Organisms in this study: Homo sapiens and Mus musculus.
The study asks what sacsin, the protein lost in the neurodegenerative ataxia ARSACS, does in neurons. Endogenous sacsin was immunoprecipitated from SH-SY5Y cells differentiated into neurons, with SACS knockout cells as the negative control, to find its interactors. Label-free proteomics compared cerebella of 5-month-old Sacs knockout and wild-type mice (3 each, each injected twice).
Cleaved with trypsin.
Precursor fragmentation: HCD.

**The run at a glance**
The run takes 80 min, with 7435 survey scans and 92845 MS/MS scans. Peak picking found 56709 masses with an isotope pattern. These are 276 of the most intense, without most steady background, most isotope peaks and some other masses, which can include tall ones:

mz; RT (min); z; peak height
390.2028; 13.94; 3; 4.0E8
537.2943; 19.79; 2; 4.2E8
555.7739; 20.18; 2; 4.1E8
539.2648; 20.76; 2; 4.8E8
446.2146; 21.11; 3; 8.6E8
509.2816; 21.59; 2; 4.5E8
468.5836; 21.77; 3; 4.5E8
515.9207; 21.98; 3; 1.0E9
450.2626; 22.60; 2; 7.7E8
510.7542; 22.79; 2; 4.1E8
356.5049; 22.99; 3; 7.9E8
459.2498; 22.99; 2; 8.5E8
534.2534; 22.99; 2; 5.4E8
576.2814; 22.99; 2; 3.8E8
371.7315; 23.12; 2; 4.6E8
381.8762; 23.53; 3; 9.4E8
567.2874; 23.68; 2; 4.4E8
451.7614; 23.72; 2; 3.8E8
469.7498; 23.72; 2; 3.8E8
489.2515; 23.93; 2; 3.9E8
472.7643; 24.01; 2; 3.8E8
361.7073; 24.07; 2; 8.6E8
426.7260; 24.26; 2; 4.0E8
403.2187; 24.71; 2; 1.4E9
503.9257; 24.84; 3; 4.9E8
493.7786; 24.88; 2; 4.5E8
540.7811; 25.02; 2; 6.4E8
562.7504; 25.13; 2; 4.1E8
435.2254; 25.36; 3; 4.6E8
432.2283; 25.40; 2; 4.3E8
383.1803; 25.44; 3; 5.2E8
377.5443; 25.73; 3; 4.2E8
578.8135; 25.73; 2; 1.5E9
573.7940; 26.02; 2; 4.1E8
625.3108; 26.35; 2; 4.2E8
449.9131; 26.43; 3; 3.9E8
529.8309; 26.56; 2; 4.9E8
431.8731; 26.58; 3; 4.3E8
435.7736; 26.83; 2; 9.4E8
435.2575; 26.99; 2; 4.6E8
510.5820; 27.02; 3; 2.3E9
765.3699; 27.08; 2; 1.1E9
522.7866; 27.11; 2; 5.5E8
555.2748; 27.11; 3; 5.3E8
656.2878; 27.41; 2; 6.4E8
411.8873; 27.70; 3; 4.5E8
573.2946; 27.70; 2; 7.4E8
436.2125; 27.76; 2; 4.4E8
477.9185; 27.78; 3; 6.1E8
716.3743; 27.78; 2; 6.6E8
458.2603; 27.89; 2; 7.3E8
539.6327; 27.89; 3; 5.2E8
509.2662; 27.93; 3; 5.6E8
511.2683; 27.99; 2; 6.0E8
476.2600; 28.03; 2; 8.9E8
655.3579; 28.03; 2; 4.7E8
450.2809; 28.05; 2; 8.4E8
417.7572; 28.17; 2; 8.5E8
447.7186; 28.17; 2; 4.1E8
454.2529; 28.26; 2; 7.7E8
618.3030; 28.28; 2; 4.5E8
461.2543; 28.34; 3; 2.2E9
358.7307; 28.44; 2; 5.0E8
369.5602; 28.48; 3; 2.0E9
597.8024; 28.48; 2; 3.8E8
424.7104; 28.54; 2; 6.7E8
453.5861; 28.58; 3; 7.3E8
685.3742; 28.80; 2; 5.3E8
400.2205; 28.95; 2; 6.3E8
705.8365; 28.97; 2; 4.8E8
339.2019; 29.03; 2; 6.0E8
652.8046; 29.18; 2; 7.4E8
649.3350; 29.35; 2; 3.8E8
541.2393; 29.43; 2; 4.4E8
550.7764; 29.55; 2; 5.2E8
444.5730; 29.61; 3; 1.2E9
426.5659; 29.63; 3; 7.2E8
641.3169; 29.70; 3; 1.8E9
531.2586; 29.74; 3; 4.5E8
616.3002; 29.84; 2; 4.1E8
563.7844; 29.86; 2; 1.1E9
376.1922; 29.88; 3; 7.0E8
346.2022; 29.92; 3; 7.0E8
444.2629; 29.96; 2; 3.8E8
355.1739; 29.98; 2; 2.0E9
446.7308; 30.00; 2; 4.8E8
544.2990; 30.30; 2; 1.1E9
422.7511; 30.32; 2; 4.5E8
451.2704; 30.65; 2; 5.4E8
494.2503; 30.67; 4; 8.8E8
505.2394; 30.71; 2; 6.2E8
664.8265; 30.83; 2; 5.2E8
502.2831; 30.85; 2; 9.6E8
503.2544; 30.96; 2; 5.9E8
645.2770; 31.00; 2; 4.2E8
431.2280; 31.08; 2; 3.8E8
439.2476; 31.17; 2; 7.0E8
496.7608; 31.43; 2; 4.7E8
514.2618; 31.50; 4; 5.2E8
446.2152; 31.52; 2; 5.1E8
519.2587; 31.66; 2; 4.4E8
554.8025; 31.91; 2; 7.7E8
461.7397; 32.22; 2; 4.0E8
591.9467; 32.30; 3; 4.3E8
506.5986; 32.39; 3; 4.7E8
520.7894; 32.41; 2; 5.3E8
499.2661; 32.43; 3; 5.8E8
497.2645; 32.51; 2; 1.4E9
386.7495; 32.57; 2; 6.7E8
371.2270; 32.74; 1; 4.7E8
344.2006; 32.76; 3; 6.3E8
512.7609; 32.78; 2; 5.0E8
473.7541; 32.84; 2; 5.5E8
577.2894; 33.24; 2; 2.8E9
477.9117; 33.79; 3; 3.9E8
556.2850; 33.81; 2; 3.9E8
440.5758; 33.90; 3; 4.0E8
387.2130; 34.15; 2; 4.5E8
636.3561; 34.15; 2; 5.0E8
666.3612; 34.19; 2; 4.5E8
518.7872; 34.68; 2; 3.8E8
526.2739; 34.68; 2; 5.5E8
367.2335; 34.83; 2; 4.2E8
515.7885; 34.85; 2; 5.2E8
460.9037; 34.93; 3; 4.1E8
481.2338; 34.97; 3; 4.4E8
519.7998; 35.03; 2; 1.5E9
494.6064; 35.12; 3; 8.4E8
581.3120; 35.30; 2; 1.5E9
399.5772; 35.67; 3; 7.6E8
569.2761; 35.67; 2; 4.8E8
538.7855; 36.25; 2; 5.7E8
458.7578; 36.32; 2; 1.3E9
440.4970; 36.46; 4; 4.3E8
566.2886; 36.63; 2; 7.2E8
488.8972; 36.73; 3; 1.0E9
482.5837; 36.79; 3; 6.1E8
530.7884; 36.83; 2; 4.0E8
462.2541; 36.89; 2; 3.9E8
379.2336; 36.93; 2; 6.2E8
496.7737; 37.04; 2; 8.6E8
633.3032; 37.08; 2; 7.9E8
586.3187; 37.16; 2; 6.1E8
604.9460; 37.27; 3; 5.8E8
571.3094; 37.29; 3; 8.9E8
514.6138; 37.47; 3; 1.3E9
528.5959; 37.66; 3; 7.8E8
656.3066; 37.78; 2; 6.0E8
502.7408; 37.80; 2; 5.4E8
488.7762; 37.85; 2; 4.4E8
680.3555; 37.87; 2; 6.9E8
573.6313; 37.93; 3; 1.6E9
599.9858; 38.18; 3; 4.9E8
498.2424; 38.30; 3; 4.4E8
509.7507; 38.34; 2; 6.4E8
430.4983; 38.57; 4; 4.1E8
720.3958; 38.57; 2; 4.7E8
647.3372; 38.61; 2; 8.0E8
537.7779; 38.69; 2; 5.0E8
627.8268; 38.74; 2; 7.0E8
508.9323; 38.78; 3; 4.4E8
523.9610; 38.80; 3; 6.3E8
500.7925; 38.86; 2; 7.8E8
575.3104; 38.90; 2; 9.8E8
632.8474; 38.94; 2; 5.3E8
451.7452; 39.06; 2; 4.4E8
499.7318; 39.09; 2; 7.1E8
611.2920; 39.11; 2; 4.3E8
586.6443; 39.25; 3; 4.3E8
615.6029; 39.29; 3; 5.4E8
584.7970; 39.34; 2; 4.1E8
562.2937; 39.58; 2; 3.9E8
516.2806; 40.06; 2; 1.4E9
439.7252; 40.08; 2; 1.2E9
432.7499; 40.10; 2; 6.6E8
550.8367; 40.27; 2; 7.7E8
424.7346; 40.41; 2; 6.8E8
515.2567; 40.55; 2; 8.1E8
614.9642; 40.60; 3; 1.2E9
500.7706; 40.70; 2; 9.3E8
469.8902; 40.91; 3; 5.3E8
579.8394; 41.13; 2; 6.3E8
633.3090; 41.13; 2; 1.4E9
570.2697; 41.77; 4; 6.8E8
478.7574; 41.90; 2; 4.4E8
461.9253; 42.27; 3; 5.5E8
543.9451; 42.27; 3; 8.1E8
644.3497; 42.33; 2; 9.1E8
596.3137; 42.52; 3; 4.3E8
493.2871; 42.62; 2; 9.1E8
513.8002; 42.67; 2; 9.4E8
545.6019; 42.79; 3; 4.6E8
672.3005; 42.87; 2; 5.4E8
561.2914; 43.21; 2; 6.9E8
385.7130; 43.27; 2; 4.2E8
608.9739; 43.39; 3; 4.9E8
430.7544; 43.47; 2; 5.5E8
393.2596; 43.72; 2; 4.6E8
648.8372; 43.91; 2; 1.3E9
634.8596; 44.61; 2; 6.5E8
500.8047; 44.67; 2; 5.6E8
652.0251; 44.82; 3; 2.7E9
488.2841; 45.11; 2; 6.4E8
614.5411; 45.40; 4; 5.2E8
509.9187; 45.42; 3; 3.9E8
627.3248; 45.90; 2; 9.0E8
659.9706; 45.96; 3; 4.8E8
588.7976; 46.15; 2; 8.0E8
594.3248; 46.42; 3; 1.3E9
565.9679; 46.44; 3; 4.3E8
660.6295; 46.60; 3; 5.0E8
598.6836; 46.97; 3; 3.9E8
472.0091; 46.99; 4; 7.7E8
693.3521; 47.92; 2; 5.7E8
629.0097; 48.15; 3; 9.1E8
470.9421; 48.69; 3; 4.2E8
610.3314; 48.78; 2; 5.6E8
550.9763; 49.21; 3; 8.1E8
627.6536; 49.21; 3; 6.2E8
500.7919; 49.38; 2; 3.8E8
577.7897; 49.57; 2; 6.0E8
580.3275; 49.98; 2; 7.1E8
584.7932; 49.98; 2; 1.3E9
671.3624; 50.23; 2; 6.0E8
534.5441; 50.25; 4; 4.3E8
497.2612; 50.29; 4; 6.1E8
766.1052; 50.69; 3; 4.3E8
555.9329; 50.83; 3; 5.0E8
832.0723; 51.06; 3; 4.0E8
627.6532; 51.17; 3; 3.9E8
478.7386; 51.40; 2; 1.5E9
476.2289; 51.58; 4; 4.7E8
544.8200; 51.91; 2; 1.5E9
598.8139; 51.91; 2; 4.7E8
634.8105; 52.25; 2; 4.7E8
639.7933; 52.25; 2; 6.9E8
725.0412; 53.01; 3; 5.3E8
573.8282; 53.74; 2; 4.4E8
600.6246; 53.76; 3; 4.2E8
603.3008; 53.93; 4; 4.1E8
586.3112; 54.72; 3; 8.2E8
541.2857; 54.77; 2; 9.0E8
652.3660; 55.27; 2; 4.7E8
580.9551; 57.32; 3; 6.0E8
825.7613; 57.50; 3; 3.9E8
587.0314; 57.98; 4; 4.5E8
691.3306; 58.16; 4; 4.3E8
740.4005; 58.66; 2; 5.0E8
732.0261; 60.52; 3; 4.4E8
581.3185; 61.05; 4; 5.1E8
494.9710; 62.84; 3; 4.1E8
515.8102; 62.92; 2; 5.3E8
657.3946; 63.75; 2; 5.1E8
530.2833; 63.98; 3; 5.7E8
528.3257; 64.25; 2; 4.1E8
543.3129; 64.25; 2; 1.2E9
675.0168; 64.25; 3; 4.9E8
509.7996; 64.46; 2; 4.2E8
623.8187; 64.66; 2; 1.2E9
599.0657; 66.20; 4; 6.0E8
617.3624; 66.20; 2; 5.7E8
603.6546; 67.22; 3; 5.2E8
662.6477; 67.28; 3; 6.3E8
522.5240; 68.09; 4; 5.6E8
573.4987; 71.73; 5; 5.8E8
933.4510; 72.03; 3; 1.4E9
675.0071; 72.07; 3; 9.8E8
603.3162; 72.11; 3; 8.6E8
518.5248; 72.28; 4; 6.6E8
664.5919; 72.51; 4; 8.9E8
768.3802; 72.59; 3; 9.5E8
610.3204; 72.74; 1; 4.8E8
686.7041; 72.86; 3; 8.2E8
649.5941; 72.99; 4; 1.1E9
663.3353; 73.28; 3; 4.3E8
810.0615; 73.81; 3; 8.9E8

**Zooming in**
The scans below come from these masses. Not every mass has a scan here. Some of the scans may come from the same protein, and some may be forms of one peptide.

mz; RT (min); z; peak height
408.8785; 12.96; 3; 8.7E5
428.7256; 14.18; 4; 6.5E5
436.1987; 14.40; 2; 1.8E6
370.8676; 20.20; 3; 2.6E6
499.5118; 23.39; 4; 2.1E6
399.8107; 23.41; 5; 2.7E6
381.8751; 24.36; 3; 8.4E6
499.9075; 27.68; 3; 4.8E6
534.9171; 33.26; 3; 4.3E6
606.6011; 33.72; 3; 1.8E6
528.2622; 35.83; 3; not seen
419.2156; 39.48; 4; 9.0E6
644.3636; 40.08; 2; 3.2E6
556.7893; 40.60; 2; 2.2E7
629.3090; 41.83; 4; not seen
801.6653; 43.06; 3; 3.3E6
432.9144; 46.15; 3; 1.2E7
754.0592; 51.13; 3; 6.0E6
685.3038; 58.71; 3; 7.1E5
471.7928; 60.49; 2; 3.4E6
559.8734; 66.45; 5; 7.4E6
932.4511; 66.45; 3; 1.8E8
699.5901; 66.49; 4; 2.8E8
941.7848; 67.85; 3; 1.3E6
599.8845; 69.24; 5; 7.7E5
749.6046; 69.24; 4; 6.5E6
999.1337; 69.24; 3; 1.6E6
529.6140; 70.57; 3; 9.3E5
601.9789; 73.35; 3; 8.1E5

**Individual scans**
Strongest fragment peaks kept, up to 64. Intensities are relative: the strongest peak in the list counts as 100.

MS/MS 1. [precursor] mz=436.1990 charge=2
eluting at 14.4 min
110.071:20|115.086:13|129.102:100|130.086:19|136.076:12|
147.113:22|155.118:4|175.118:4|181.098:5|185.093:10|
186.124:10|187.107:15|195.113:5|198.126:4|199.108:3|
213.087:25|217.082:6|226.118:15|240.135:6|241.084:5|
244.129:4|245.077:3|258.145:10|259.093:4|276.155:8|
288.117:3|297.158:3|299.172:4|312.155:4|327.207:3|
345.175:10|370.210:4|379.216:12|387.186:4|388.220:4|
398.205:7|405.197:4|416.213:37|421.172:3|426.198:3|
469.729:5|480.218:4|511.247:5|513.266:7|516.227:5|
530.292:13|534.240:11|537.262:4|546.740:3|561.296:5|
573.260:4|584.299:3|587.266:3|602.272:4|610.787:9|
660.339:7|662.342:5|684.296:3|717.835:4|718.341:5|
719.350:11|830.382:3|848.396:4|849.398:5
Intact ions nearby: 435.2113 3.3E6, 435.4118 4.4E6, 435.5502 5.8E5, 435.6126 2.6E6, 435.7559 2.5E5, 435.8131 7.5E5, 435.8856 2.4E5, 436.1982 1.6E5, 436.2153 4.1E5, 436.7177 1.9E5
Likeliest peptide: none found

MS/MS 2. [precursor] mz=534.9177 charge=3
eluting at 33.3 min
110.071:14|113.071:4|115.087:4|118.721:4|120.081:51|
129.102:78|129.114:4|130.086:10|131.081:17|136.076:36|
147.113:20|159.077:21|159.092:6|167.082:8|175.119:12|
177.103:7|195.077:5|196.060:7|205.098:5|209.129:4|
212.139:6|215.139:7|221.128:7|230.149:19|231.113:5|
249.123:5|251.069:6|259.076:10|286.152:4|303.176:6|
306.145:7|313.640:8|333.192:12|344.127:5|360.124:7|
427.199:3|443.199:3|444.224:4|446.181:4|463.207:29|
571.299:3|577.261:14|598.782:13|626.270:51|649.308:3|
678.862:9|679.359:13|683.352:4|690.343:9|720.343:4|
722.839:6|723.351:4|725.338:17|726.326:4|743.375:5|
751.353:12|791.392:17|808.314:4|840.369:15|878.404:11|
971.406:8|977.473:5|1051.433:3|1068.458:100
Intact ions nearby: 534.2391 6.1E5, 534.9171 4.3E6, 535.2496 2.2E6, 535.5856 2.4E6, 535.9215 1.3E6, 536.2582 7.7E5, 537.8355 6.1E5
Likeliest peptide: TGFTKPMDVYC[+57.0215]QR
Chance of being right: 0.99
Source protein: Phosphatidylinositide phosphatase SAC2 (Inpp5f, Q8CDA1)
Ions assigned:
120.081: F immonium
129.114: R immonium
131.081: a2
136.076: Y immonium
159.077: b2
175.119: y1
177.103: int GF-CO
205.098: int GF
212.139: int TK-H2O
221.128: int FT-CO
230.149: int TK
231.113: int FT-H2O
249.123: int FT
286.152: y2-NH3
303.176: y2
306.145: b3
313.640: y4++
344.127: int PMD
443.199: int PMDV
446.181: y3-NH3
463.207: y3
598.782: y9++
626.270: y4
649.308: y10++
722.839: y11++
725.338: y5
751.353: y12++
840.369: y6
878.404: b8
971.406: y7
977.473: b9
1051.433: y8-NH3
1068.458: y8

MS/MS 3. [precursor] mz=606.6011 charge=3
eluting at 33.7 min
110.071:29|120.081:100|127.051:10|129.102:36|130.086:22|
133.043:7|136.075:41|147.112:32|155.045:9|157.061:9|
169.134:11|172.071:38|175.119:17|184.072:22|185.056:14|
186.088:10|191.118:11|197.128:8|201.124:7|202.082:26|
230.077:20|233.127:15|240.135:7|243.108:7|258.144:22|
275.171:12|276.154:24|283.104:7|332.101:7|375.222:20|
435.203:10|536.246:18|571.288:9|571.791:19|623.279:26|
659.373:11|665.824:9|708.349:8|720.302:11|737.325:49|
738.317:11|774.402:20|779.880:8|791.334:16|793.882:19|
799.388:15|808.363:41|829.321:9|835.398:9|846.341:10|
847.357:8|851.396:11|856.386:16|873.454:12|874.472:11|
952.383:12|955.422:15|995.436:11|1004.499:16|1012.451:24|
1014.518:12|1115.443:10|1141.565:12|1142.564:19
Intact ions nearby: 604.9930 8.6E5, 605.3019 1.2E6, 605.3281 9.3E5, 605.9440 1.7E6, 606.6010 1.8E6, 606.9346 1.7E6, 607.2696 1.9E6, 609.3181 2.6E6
Likeliest peptide: GNAGQTNYGFANSTMER
Chance of being right: 0.99
Source protein: Fatty acid synthase (Fasn, P19096)
Ions assigned:
120.081: F immonium
136.075: Y immonium
155.045: b2-NH3
172.071: b2
175.119: y1
184.072: int NS-H2O
186.088: int NA
202.082: int NS
243.108: b3
283.104: b4-NH3
435.203: y3
536.246: y4
623.279: y5
720.302: y6-NH3
737.325: y6
791.334: y7-NH3
808.363: y7
846.341: b9-NH3
955.422: y8
995.436: y9-NH3
1012.451: y9
Probable second peptide in the scan: NDGNC[+57.0215]IHMVDNGIVEK, charge 3, m/z 605.61; its peaks: y1 147.112, b2 230.077, y2 276.154, y3 375.222, y6 659.373, y7 774.402, y10 1141.565

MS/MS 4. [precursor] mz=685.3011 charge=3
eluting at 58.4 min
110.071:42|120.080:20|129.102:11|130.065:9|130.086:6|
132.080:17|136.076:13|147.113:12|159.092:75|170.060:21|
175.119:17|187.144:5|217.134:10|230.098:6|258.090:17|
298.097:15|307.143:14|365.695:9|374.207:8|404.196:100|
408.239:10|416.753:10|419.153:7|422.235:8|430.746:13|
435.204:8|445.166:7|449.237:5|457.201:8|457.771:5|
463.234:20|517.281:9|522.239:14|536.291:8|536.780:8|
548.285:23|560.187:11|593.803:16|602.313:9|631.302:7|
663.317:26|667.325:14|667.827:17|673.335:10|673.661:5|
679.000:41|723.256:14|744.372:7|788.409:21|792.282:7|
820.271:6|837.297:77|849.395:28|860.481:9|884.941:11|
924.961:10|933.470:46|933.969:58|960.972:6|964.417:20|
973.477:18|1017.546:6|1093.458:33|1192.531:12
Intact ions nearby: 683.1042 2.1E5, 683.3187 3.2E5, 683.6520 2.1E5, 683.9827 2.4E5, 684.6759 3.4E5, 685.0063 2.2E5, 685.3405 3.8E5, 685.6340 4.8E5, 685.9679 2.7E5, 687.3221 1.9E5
Likeliest peptide: C[+57.0215]HFDYNPFNDNLIPC[+57.0215]K
Chance of being right: 0.99
Source protein: Protein PALS2 (Pals2, Q9JLB0)
Ions assigned:
110.071: H immonium
120.080: F immonium
129.102: y1-H2O
130.086: y1-NH3
136.076: Y immonium
147.113: y1
298.097: b2
307.143: y2
404.196: y3
419.153: b6++
445.166: b3
457.201: int NDNL
517.281: y4
522.239: int YNPF
560.187: b4
723.256: b5
820.271: b6-NH3
837.297: b6
973.477: y8
Probable second peptide in the scan: WPIRHGIVEDWDLMER, charge 3, m/z 684.68; its peaks: y1 175.119, y3 435.204, y4 548.285, y5 663.317, y6 849.395, y7 964.417, y8 1093.458, y9 1192.531

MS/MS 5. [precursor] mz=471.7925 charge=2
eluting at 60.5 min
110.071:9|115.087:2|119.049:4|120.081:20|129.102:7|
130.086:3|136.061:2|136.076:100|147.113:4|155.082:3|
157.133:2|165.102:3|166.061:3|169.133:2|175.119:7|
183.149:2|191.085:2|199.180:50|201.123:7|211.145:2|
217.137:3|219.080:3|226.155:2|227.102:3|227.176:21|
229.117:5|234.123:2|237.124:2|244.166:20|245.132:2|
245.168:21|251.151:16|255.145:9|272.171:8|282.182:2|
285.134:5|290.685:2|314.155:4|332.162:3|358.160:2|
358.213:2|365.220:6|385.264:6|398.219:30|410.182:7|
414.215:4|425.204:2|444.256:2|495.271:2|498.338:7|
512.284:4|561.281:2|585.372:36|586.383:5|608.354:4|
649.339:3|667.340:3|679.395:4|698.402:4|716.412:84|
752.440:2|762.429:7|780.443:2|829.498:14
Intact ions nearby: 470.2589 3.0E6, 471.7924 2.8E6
Likeliest peptide: LLMSLLPR
Chance of being right: 0.99
Source protein: Adenylate cyclase type 1 (Adcy1, O88444)
Ions assigned:
175.119: y1
199.180: a2
227.176: b2
255.145: y2-NH3
272.171: y2
314.155: int LMS-H2O
332.162: int LMS
358.213: b3
498.338: y4
585.372: y5
698.402: y6-H2O
716.412: y6
829.498: y7

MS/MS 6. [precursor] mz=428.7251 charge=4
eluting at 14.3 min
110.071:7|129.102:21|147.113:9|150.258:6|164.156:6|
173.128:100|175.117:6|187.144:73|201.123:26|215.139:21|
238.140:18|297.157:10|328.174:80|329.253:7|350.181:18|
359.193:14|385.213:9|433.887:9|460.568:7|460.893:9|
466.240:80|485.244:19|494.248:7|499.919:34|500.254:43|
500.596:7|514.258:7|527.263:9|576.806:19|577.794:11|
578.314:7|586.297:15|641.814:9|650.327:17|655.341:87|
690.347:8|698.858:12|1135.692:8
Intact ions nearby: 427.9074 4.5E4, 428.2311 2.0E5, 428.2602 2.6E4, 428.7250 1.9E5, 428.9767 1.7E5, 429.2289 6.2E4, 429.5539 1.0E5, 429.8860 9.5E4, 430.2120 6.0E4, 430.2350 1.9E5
Likeliest peptide: TITPQNAPREESRGR
Chance of being right: 0.99
Source protein: Bcl-2-associated transcription factor 1 (Bclaf1, Q8K019)
Ions assigned:
175.117: y1
187.144: a2
215.139: b2
238.140: y4++
297.157: y7+++
433.887: y11+++
466.240: y12+++
485.244: y8-NH3++
494.248: b13+++
499.919: y13+++
500.254: y13+++ isotope
577.794: y10-NH3++
586.297: y10++
641.814: y11-NH3++
650.327: y11++
655.341: b6
690.347: y12-NH3++
698.858: y12++

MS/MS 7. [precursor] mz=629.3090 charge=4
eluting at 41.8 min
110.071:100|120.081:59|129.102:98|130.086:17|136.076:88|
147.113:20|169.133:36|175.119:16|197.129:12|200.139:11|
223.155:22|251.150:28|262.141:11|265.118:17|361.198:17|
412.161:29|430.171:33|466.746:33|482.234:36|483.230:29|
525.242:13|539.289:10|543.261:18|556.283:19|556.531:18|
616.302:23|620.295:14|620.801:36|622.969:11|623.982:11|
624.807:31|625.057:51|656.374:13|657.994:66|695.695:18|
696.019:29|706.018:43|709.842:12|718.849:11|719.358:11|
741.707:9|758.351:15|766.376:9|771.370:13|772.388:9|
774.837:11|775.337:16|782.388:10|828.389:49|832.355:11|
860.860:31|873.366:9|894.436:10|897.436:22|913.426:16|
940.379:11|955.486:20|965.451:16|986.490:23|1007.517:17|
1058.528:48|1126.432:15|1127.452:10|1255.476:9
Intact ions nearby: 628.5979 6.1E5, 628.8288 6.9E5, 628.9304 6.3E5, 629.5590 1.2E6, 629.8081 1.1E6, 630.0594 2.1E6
Likeliest peptide: EYHLPVNREPNSLHGGFTGFDK
Chance of being right: 0.90
Source protein: Galactose mutarotase (Galm, Q8K157)
Ions assigned:
110.071: H immonium
120.081: F immonium
129.102: y1-H2O
130.086: y1-NH3
136.076: Y immonium
147.113: y1
169.133: int PV-CO
197.129: int PV
223.155: int HL-CO
251.150: int HL
262.141: y2
265.118: a2
412.161: b3-H2O
430.171: b3
483.230: y9++
525.242: b4-H2O
543.261: b4
556.283: y20++++
556.531: y20++++ isotope
624.807: parent-H2O++++
625.057: parent-NH3++++
657.994: y18+++
695.695: y19+++
709.842: b12-H2O++
718.849: b12++
766.376: b13-H2O++
771.370: y7
828.389: y8
965.451: y9
986.490: y18++

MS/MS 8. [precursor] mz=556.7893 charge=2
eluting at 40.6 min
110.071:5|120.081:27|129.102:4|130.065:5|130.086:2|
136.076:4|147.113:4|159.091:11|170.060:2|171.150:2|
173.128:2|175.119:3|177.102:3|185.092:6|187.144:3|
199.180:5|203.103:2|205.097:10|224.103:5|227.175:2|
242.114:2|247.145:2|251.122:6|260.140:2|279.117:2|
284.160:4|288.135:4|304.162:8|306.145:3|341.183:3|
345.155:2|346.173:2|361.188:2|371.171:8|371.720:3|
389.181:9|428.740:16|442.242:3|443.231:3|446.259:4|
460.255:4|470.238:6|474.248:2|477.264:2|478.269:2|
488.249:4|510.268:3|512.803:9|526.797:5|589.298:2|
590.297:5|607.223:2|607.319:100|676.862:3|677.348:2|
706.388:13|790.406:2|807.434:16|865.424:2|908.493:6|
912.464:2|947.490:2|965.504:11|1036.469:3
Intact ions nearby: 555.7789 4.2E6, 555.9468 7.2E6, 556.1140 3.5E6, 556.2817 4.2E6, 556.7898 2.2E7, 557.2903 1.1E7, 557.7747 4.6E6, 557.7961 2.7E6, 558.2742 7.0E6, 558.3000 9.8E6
Likeliest peptide: FGTTVPFTSR
Chance of being right: 0.99
Source protein: Protein PALS2 (Pals2, Q9JLB0)
Ions assigned:
120.081: F immonium
175.119: y1
177.102: a2
185.092: int TT-H2O
203.103: int TT
205.097: b2
288.135: b3-H2O
304.162: y5++
306.145: b3
346.173: y3-NH3
389.181: b4-H2O
474.248: y9-H2O++
488.249: b5-H2O
510.268: y4
590.297: y5-NH3
607.319: y5
706.388: y6
790.406: y7-NH3
807.434: y7
947.490: y9-H2O
965.504: y9

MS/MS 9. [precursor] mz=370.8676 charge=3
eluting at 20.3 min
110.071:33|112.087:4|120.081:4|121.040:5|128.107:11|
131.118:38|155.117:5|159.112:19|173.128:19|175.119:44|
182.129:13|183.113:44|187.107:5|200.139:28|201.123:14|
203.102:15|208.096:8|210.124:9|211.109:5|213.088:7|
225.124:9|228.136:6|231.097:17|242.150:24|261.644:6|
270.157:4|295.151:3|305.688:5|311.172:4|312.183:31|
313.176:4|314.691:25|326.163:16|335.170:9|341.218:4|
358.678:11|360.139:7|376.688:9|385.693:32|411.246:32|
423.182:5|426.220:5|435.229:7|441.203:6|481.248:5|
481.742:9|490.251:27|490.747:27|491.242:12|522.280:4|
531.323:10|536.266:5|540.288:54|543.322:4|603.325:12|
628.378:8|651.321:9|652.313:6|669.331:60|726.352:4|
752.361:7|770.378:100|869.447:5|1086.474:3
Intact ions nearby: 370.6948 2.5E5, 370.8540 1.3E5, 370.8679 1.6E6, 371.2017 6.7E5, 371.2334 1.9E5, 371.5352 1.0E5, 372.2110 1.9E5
Likeliest peptide: IQVTEEVHR
Chance of being right: 0.99
Source protein: Adenylate cyclase type 1 (Adcy1, O88444)
Ions assigned:
110.071: H immonium
112.087: R-NH3 immonium
173.128: int VT-CO
175.119: y1
183.113: int VT-H2O
200.139: int QV-CO
201.123: int VT
203.102: int TE-CO
213.088: int TE-H2O
225.124: b2-NH3
228.136: int QV
231.097: int TE
242.150: b2
261.644: y4-H2O++
295.151: y2-NH3
326.163: y5-H2O++
335.170: y5++
341.218: b3
360.139: int TEE
376.688: y6-H2O++
385.693: y6++
411.246: y3
426.220: y7-H2O++
435.229: y7++
490.251: y8-H2O++
490.747: y8-NH3++
522.280: y4-H2O
540.288: y4
651.321: y5-H2O
669.331: y5
752.361: y6-H2O
770.378: y6
869.447: y7

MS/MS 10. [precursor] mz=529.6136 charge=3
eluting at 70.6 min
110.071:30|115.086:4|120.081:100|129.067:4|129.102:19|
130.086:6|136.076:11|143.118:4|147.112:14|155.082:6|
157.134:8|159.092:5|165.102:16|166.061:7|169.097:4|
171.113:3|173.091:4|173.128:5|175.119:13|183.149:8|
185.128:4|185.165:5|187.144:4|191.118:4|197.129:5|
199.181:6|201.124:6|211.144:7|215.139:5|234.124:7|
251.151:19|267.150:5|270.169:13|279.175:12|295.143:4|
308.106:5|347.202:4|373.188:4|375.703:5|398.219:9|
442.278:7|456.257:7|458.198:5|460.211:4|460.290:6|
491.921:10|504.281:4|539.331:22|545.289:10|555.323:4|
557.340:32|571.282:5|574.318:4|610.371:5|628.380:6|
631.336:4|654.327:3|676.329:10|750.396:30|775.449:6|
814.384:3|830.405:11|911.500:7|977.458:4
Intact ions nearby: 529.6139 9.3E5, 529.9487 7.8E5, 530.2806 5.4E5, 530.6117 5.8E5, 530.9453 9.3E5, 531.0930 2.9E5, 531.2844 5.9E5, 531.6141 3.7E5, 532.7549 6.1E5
Likeliest peptide: no reliable match

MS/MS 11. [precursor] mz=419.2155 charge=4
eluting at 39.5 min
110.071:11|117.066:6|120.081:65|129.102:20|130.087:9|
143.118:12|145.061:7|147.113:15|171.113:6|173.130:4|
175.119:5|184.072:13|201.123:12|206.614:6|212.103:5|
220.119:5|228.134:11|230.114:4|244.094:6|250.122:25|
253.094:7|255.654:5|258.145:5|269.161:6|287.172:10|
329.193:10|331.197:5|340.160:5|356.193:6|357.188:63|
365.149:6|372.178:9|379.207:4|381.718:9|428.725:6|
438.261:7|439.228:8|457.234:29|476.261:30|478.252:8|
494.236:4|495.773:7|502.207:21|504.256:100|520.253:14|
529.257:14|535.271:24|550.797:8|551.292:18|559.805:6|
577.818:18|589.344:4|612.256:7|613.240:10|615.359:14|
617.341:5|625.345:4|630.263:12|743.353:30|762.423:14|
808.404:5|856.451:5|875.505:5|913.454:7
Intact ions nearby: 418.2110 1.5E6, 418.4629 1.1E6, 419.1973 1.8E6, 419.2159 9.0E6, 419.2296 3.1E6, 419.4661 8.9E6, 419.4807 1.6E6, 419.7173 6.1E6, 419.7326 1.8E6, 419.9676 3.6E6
Likeliest peptide: RAEFLGSGLLQHDCK
Chance of being right: 0.99
Source protein: Long-chain-fatty-acid--CoA ligase 6 (Acsl6, Q91WC3)
Ions assigned:
110.071: H immonium
117.066: int GS-CO
120.081: F immonium
129.102: y1-H2O
130.087: y1-NH3
143.118: int LG-CO
145.061: int GS
147.113: y1
171.113: int LG
250.122: y2
253.094: int HD
258.145: int LGS
329.193: a3
340.160: b3-NH3
357.188: b3
365.149: y3
372.178: y6++
379.207: int LQH
428.725: y7++
457.234: y8++
476.261: a4
494.236: int LQHD
502.207: y4
504.256: b4
520.253: y10-H2O++
529.257: y10++
577.818: b11-H2O++
589.344: a5
612.256: y5-H2O
613.240: y5-NH3
617.341: b5
630.263: y5
743.353: y6
913.454: y8

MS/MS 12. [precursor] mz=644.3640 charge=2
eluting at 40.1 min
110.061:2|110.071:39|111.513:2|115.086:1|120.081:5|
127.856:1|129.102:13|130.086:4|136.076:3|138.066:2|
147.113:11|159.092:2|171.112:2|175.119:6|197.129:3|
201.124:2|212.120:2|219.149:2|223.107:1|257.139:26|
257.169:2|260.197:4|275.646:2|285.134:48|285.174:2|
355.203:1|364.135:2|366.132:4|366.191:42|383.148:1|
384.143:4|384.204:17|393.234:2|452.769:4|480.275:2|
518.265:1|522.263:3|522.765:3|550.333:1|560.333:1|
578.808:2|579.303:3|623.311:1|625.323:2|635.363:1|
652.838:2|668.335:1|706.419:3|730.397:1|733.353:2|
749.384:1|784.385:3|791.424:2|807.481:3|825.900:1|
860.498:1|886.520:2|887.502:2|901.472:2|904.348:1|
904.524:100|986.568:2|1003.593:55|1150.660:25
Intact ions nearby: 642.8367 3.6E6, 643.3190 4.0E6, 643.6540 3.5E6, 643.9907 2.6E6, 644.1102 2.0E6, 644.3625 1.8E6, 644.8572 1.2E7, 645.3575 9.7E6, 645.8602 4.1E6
Likeliest peptide: HFVPTGVYIVR
Chance of being right: 0.99
Source protein: Cap-specific mRNA (nucleoside-2'-O-)-methyltransferase 1 (Cmtr1, Q9DBC3)
Ions assigned:
110.071: H immonium
120.081: F immonium
136.076: Y immonium
175.119: y1
197.129: int VP
257.139: a2
285.134: b2
366.191: b3-H2O
384.204: b3
452.769: y8++
550.333: y4
635.363: parent-H2O++
706.419: y6
807.481: y7
886.520: y8-H2O
887.502: y8-NH3
904.524: y8
986.568: y9-NH3
1003.593: y9
1150.660: y10

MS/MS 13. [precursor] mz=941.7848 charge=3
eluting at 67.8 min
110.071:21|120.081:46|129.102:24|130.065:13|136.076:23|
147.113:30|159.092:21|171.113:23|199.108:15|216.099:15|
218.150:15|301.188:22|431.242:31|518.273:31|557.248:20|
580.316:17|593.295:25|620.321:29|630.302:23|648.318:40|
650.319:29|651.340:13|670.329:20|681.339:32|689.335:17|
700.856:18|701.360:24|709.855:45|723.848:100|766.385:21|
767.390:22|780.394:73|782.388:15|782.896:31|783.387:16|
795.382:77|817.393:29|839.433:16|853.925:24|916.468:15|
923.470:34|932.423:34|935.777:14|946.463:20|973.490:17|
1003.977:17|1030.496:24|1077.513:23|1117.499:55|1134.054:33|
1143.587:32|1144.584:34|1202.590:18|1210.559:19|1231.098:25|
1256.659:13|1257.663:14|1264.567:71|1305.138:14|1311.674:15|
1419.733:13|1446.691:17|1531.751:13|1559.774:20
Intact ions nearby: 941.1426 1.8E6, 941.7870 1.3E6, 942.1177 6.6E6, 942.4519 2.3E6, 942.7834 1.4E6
Likeliest peptide: SGAFGHLFRPDNFIFGQS[+27.9949]GAGNNWAK
Chance of being right: 0.90
Source protein: Tubulin beta-3 chain (Tubb3, Q9ERD7)
Ions assigned:
110.071: H immonium
120.081: F immonium
129.102: y1-H2O
147.113: y1
159.092: W immonium
216.099: b3
218.150: y2
518.273: y4
557.248: b6
593.295: b11++
650.319: b12++
670.329: b7
689.335: y6
723.848: b13++
780.394: b14++
817.393: b8
853.925: b15++
932.423: y9
935.777: parent-H2O+++
946.463: b17++
973.490: b9
1003.977: b18++
1077.513: y19++
1117.499: y11
1134.054: y20++
1202.590: y21++
1210.559: b23++
1231.098: y22++
1264.567: y12
1446.691: b13
1559.774: b14

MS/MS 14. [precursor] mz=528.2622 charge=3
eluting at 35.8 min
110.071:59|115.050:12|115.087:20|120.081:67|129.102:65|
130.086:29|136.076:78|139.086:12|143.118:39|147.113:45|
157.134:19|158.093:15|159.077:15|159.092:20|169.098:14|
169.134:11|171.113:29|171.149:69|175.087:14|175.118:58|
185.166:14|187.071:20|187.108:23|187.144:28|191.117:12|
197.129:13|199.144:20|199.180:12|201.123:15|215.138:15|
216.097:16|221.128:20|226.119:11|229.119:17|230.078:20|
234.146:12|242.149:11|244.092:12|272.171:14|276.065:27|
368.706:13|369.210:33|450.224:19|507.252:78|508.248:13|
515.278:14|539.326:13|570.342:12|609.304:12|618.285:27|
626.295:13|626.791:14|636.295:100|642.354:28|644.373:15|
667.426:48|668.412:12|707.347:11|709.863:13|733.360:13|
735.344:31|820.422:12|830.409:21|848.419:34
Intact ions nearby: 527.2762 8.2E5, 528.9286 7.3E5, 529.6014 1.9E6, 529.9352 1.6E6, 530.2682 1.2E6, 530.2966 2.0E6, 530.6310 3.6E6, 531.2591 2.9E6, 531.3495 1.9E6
Likeliest peptide: DAFKADSLVEGTSSR
Chance of being right: 0.99
Source protein: Cap-specific mRNA (nucleoside-2'-O-)-methyltransferase 1 (Cmtr1, Q9DBC3)
Ions assigned:
120.081: F immonium
158.093: y1-NH3
159.077: a2
175.118: y1
187.071: b2
450.224: y4
507.252: y5
618.285: y6-H2O
636.295: y6
820.422: a8
830.409: b8-H2O
848.419: b8

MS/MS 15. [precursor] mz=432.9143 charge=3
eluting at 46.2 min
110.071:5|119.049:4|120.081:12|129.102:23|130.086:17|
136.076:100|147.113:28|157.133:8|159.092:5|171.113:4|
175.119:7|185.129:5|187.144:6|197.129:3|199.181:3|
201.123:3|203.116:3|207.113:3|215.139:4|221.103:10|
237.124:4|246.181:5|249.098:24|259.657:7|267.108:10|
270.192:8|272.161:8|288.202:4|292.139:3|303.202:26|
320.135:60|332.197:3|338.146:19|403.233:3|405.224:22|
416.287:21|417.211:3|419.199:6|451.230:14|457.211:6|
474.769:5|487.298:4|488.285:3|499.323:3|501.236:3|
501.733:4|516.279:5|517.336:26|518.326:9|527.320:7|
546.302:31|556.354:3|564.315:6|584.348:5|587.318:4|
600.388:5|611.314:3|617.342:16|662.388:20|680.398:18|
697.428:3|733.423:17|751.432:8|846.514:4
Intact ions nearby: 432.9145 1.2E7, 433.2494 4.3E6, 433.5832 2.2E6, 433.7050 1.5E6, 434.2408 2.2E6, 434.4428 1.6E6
Likeliest peptide: unassigned

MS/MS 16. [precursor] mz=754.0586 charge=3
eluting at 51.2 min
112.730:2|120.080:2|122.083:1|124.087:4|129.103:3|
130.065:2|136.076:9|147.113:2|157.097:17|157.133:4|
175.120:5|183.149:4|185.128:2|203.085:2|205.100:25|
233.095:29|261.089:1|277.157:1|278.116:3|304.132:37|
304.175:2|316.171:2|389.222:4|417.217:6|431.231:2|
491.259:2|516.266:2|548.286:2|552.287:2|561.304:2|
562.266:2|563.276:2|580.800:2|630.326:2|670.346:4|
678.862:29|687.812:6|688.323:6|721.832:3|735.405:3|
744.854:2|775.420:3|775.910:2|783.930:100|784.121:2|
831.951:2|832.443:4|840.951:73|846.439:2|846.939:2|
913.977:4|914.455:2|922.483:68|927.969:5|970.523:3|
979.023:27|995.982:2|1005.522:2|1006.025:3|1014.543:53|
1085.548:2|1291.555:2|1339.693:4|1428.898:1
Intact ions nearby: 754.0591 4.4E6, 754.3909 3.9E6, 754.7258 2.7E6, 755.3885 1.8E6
Likeliest peptide: TMALYNPIPVRQNC[+57.0215]LTVNR
Chance of being right: 0.99
Source protein: Voltage-dependent P/Q-type calcium channel subunit alpha-1A (Cacna1a, P97445)
Ions assigned:
136.076: Y immonium
157.133: int AL-CO
175.120: y1
185.128: int AL
203.085: int MA
205.100: a2
233.095: b2
277.157: int LY
304.132: b3
316.171: int MAL
389.222: a4
417.217: b4
562.266: b5-H2O
580.800: y9++
670.346: y11-NH3++
678.862: y11++
735.405: y12++
775.420: y13-NH3++
783.930: y13++
831.951: y14-H2O++
832.443: y14-NH3++
840.951: y14++
913.977: y15-NH3++
922.483: y15++
927.969: b16-H2O++
979.023: y16++
1006.025: y17-NH3++
1014.543: y17++
1339.693: y11-NH3

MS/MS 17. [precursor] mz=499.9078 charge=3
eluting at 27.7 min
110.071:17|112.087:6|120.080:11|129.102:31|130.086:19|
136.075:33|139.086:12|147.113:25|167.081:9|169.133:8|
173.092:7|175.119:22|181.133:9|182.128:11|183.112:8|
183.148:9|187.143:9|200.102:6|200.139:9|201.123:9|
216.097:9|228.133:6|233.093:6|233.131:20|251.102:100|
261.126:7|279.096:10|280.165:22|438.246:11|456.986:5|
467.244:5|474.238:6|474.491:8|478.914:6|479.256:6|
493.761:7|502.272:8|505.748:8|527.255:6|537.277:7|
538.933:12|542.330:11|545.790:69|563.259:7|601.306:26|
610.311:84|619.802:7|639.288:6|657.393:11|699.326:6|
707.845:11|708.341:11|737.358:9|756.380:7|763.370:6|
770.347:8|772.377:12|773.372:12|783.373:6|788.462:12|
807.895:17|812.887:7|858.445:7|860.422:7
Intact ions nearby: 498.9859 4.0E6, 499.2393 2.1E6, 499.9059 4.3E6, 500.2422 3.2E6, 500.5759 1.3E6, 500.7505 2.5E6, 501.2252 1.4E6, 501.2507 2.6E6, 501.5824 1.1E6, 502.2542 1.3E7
Likeliest peptide: DYESQSNPVFRR
Chance of being right: 0.99
Source protein: Chloride channel CLIC-like protein 1 (Clcc1, Q99LI2)
Ions assigned:
112.087: R-NH3 immonium
120.080: F immonium
136.075: Y immonium
175.119: y1
216.097: int SQ
251.102: a2
279.096: b2
438.246: y7++
493.761: y8-NH3++
502.272: y8++
537.277: y9-NH3++
545.790: y9++
601.306: y10-H2O++
610.311: y10++

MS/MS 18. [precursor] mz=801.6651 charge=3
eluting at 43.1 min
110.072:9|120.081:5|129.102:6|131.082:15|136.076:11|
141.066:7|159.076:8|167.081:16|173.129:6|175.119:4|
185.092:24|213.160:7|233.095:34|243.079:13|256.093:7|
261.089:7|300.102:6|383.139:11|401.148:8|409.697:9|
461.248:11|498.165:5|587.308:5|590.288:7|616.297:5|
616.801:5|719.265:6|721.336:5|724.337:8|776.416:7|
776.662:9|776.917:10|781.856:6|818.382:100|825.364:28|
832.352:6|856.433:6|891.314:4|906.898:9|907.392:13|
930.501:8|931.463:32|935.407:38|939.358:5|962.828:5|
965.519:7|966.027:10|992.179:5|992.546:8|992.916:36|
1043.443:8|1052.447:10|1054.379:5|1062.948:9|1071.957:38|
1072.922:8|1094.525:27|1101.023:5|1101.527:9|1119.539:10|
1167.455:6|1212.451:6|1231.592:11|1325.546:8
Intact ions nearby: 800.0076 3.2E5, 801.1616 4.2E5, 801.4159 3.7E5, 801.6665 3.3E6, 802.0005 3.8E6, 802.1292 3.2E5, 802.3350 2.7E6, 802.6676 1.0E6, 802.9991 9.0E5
Likeliest peptide: EMGTDGYSDSEHYLPMEGQTR
Chance of being right: 0.99
Source protein: Voltage-dependent P/Q-type calcium channel subunit alpha-1A (Cacna1a, P97445)
Ions assigned:
110.072: H immonium
131.082: int GT-CO
136.076: Y immonium
141.066: int GT-H2O
159.076: int GT
175.119: y1
233.095: a2
243.079: b2-H2O
261.089: b2
300.102: b3-H2O
401.148: b4-H2O
409.697: y7++
461.248: y4
590.288: y5
616.297: y10++
616.801: y10++ isotope
721.336: y6
724.337: y12++
781.856: y13++
818.382: y7
825.364: y14++
906.898: y15++
907.392: y15++ isotope
931.463: y8
935.407: y16++
992.916: y17++
1043.443: y18++
1062.948: y19-H2O++
1071.957: y19++
1094.525: y9
1231.592: y10

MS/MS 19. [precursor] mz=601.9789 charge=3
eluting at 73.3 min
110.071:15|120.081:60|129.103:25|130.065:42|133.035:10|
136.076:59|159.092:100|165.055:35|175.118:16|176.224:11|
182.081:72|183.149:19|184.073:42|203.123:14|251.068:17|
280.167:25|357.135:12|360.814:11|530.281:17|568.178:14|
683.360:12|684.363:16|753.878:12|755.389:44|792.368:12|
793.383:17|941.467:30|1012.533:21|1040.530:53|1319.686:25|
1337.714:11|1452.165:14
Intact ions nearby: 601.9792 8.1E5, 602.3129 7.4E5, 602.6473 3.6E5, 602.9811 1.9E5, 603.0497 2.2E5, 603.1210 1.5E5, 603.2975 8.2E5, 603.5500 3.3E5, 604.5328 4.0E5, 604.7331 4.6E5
Likeliest peptide: LRMEPQWVPISWVY
Chance of being right: 0.90
Source protein: Protein PALS2 (Pals2, Q9JLB0)
Ions assigned:
136.076: Y immonium
159.092: W immonium
182.081: y1
530.281: b4
753.878: b12-NH3++
755.389: b6
941.467: b7
1040.530: b8
1319.686: b11-H2O
1337.714: b11

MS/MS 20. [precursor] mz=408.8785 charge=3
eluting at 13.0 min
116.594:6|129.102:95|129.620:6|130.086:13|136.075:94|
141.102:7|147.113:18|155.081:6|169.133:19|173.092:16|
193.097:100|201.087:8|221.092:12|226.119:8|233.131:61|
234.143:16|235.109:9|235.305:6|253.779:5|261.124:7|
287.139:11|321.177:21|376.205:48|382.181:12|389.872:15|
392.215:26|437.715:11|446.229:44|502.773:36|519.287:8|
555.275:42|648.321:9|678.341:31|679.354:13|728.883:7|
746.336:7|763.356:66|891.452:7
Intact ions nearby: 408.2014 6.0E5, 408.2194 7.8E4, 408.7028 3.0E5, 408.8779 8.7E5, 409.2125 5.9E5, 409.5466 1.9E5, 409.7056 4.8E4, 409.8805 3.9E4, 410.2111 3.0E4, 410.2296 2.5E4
Likeliest peptide: GYLKDEDRTK
Chance of being right: 0.99
Source protein: Long-chain-fatty-acid--CoA ligase 6 (Acsl6, Q91WC3)
Ions assigned:
129.102: y1-H2O
130.086: y1-NH3
136.075: Y immonium
147.113: y1
193.097: a2
221.092: b2
382.181: y6++
389.872: y9+++
437.715: y7-NH3++
446.229: y7++
502.773: y8++
519.287: y4
746.336: y6-NH3
763.356: y6
891.452: y7

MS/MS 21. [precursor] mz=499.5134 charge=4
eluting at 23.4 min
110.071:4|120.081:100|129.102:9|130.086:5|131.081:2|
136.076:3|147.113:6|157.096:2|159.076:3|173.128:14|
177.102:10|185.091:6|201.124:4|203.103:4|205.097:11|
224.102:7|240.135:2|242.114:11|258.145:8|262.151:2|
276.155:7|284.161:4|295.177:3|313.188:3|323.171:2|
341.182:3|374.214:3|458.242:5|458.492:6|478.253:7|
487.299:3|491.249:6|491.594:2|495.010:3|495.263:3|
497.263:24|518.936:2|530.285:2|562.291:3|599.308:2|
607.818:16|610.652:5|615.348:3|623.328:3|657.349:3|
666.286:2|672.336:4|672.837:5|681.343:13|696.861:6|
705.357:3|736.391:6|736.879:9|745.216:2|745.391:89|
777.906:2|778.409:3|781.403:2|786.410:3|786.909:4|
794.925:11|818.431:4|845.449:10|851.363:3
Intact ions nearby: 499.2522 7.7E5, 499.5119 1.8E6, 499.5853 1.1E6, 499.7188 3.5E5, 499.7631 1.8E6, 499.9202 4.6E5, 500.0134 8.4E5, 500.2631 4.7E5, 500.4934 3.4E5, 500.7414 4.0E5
Likeliest peptide: FGTTVPFTSRKPREDEK
Chance of being right: 0.99
Source protein: Protein PALS2 (Pals2, Q9JLB0)
Ions assigned:
120.081: F immonium
129.102: y1-H2O
130.086: y1-NH3
131.081: int GT-CO
147.113: y1
159.076: int GT
173.128: int TV-CO
177.102: a2
185.091: int TT-H2O
201.124: int TV
203.103: int TT
205.097: b2
258.145: y2-H2O
276.155: y2
495.010: parent-H2O++++
495.263: parent-H2O++++ isotope
497.263: y12+++
530.285: y13+++
623.328: y10++
696.861: y11++
736.391: y12-H2O++
736.879: y12-NH3++
745.391: y12++
786.410: y13-NH3++
786.909: y13-NH3++ isotope
794.925: y13++
845.449: y14++

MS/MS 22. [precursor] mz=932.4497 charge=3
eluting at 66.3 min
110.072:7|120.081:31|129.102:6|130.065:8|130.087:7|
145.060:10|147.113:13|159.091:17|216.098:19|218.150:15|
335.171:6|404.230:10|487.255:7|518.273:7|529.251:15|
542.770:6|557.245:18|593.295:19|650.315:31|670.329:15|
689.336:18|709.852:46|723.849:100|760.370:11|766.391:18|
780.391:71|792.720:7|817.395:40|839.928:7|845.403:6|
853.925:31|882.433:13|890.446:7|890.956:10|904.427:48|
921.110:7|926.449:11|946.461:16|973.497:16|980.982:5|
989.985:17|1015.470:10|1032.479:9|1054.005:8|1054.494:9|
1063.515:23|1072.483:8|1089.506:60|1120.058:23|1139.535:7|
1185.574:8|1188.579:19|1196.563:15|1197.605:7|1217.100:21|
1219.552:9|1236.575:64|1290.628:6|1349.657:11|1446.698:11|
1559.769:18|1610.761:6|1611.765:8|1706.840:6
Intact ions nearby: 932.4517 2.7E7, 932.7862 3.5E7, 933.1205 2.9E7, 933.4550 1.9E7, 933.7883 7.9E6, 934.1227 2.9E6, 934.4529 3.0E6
Compared with scan 13, this peptide measures about 28.01 Da lighter. The peaks in common include that scan's b14, b14++, b15++, b17++, y1, y2, y4 and y6. Moved by the same mass, divided by the ion's charge: scan 13's b18++ to 989.985, b23++ to 1196.563, y9 to 904.427, y11 to 1089.506, y12 to 1236.575.
Likeliest peptide: SGAFGHLFRPDNFIFGQSGAGNNWAK
Chance of being right: 0.99
Source protein: Tubulin beta-3 chain (Tubb3, Q9ERD7)
Ions assigned:
110.072: H immonium
120.081: F immonium
129.102: y1-H2O
130.087: y1-NH3
145.060: b2
147.113: y1
159.091: W immonium
216.098: b3
218.150: y2
404.230: y3
487.255: b9++
518.273: y4
529.251: a6
557.245: b6
593.295: b11++
650.315: b12++
670.329: b7
689.336: y6
723.849: b13++
760.370: y7
780.391: b14++
817.395: b8
845.403: b15-NH3++
853.925: b15++
882.433: b16++
904.427: y9
926.449: parent-H2O+++
946.461: b17++
973.497: b9
980.982: b18-H2O++
989.985: b18++
1015.470: y10-NH3
1032.479: y10
1054.005: b20++
1054.494: y19-H2O++
1063.515: y19++
1072.483: y11-NH3
1089.506: y11
1120.058: y20++
1139.535: b22++
1185.574: b11
1188.579: y21++
1196.563: b23++
1217.100: y22++
1219.552: y12-NH3
1236.575: y12
1290.628: y23++
1349.657: y13
1446.698: b13
1559.769: b14
1610.761: y15
1611.765: y15 isotope
1706.840: b15

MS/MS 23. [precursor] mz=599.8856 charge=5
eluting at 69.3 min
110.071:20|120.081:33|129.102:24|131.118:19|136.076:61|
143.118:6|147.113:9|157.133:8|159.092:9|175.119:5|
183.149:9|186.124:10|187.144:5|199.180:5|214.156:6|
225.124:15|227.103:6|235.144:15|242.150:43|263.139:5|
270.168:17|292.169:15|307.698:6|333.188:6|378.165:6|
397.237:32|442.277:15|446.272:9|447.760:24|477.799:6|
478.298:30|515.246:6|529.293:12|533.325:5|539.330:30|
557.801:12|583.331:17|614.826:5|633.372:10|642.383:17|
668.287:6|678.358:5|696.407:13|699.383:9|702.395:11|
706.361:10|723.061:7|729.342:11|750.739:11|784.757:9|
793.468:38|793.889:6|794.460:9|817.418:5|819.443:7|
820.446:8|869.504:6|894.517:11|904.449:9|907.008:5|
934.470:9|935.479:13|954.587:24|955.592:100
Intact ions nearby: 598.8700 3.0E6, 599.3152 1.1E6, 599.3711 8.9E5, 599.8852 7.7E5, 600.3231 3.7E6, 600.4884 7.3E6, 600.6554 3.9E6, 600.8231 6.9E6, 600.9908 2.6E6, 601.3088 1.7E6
Likeliest peptide: SGDAAIVDMVPGKPMC[+57.0215]VESFSDYPPLGR
Chance of being right: 0.90
Source protein: Elongation factor 1-alpha 1 (Eef1a1, P10126) (or a close relative)
Ions assigned:
120.081: F immonium
136.076: Y immonium
175.119: y1
270.168: y5++
442.277: y4
515.246: b6
539.330: y5
702.395: y6
729.342: b8
817.418: y7
904.449: y8
Probable second peptide in the scan: LGKTEIVQLLLQHMAHPDAATTNGYTPLHISAR, charge 6, m/z 600.32; its peaks: y3 333.188, y4 446.272, y5 583.331, b6 642.383, y7 793.468, b8 869.504, y8 894.517

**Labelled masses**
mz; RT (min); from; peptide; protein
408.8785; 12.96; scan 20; GYLKDEDRTK; Acsl6
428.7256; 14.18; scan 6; TITPQNAPREESRGR; Bclaf1
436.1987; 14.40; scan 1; unlabelled; -
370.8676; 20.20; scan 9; IQVTEEVHR; Adcy1
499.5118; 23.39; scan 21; FGTTVPFTSRKPREDEK; Pals2
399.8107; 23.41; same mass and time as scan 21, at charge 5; FGTTVPFTSRKPREDEK; Pals2
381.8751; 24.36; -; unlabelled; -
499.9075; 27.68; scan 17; DYESQSNPVFRR; Clcc1
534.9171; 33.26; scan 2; TGFTKPMDVYC[+57.0215]QR; Inpp5f
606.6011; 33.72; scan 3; GNAGQTNYGFANSTMER; Fasn
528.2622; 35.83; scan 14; DAFKADSLVEGTSSR; Cmtr1
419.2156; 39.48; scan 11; RAEFLGSGLLQHDCK; Acsl6
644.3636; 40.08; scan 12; HFVPTGVYIVR; Cmtr1
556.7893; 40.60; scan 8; FGTTVPFTSR; Pals2
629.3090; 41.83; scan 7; EYHLPVNREPNSLHGGFTGFDK; Galm
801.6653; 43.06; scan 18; EMGTDGYSDSEHYLPMEGQTR; Cacna1a
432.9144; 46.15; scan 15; unlabelled; -
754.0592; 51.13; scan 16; TMALYNPIPVRQNC[+57.0215]LTVNR; Cacna1a
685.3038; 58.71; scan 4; C[+57.0215]HFDYNPFNDNLIPC[+57.0215]K; Pals2
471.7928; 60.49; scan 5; LLMSLLPR; Adcy1
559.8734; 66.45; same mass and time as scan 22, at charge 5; SGAFGHLFRPDNFIFGQSGAGNNWAK; Tubb3
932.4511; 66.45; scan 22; SGAFGHLFRPDNFIFGQSGAGNNWAK; Tubb3
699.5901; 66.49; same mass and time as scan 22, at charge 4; SGAFGHLFRPDNFIFGQSGAGNNWAK; Tubb3
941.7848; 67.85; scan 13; SGAFGHLFRPDNFIFGQS[+27.9949]GAGNNWAK; Tubb3
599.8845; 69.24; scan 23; SGDAAIVDMVPGKPMC[+57.0215]VESFSDYPPLGR; Eef1a1 (or a close relative)
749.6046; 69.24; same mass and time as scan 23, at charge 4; SGDAAIVDMVPGKPMC[+57.0215]VESFSDYPPLGR; Eef1a1 (or a close relative)
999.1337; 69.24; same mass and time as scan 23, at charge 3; SGDAAIVDMVPGKPMC[+57.0215]VESFSDYPPLGR; Eef1a1 (or a close relative)
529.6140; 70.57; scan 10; unlabelled; -
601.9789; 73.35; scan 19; LRMEPQWVPISWVY; Pals2

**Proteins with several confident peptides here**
- Scans 4, 8, 19 and 21: 4 peptides of Protein PALS2 (Pals2, Q9JLB0). These scans cover residues 235-250, 379-395 and 540-553 of its 553 residues.
- Scans 5 and 9: 2 peptides of Adenylate cyclase type 1 (Adcy1, O88444). These scans cover residues 265-272 and 1017-1025 of its 1118 residues.
- Scans 11 and 20: 2 peptides of Long-chain-fatty-acid--CoA ligase 6 (Acsl6, Q91WC3). These scans cover residues 129-143 and 518-527 of its 697 residues.
- Scans 12 and 14: 2 peptides of Cap-specific mRNA (nucleoside-2'-O-)-methyltransferase 1 (Cmtr1, Q9DBC3). These scans cover residues 68-82 and 741-751 of its 837 residues.
- Scans 16 and 18: 2 peptides of Voltage-dependent P/Q-type calcium channel subunit alpha-1A (Cacna1a, P97445). These scans cover residues 60-78 and 2021-2041 of its 2368 residues.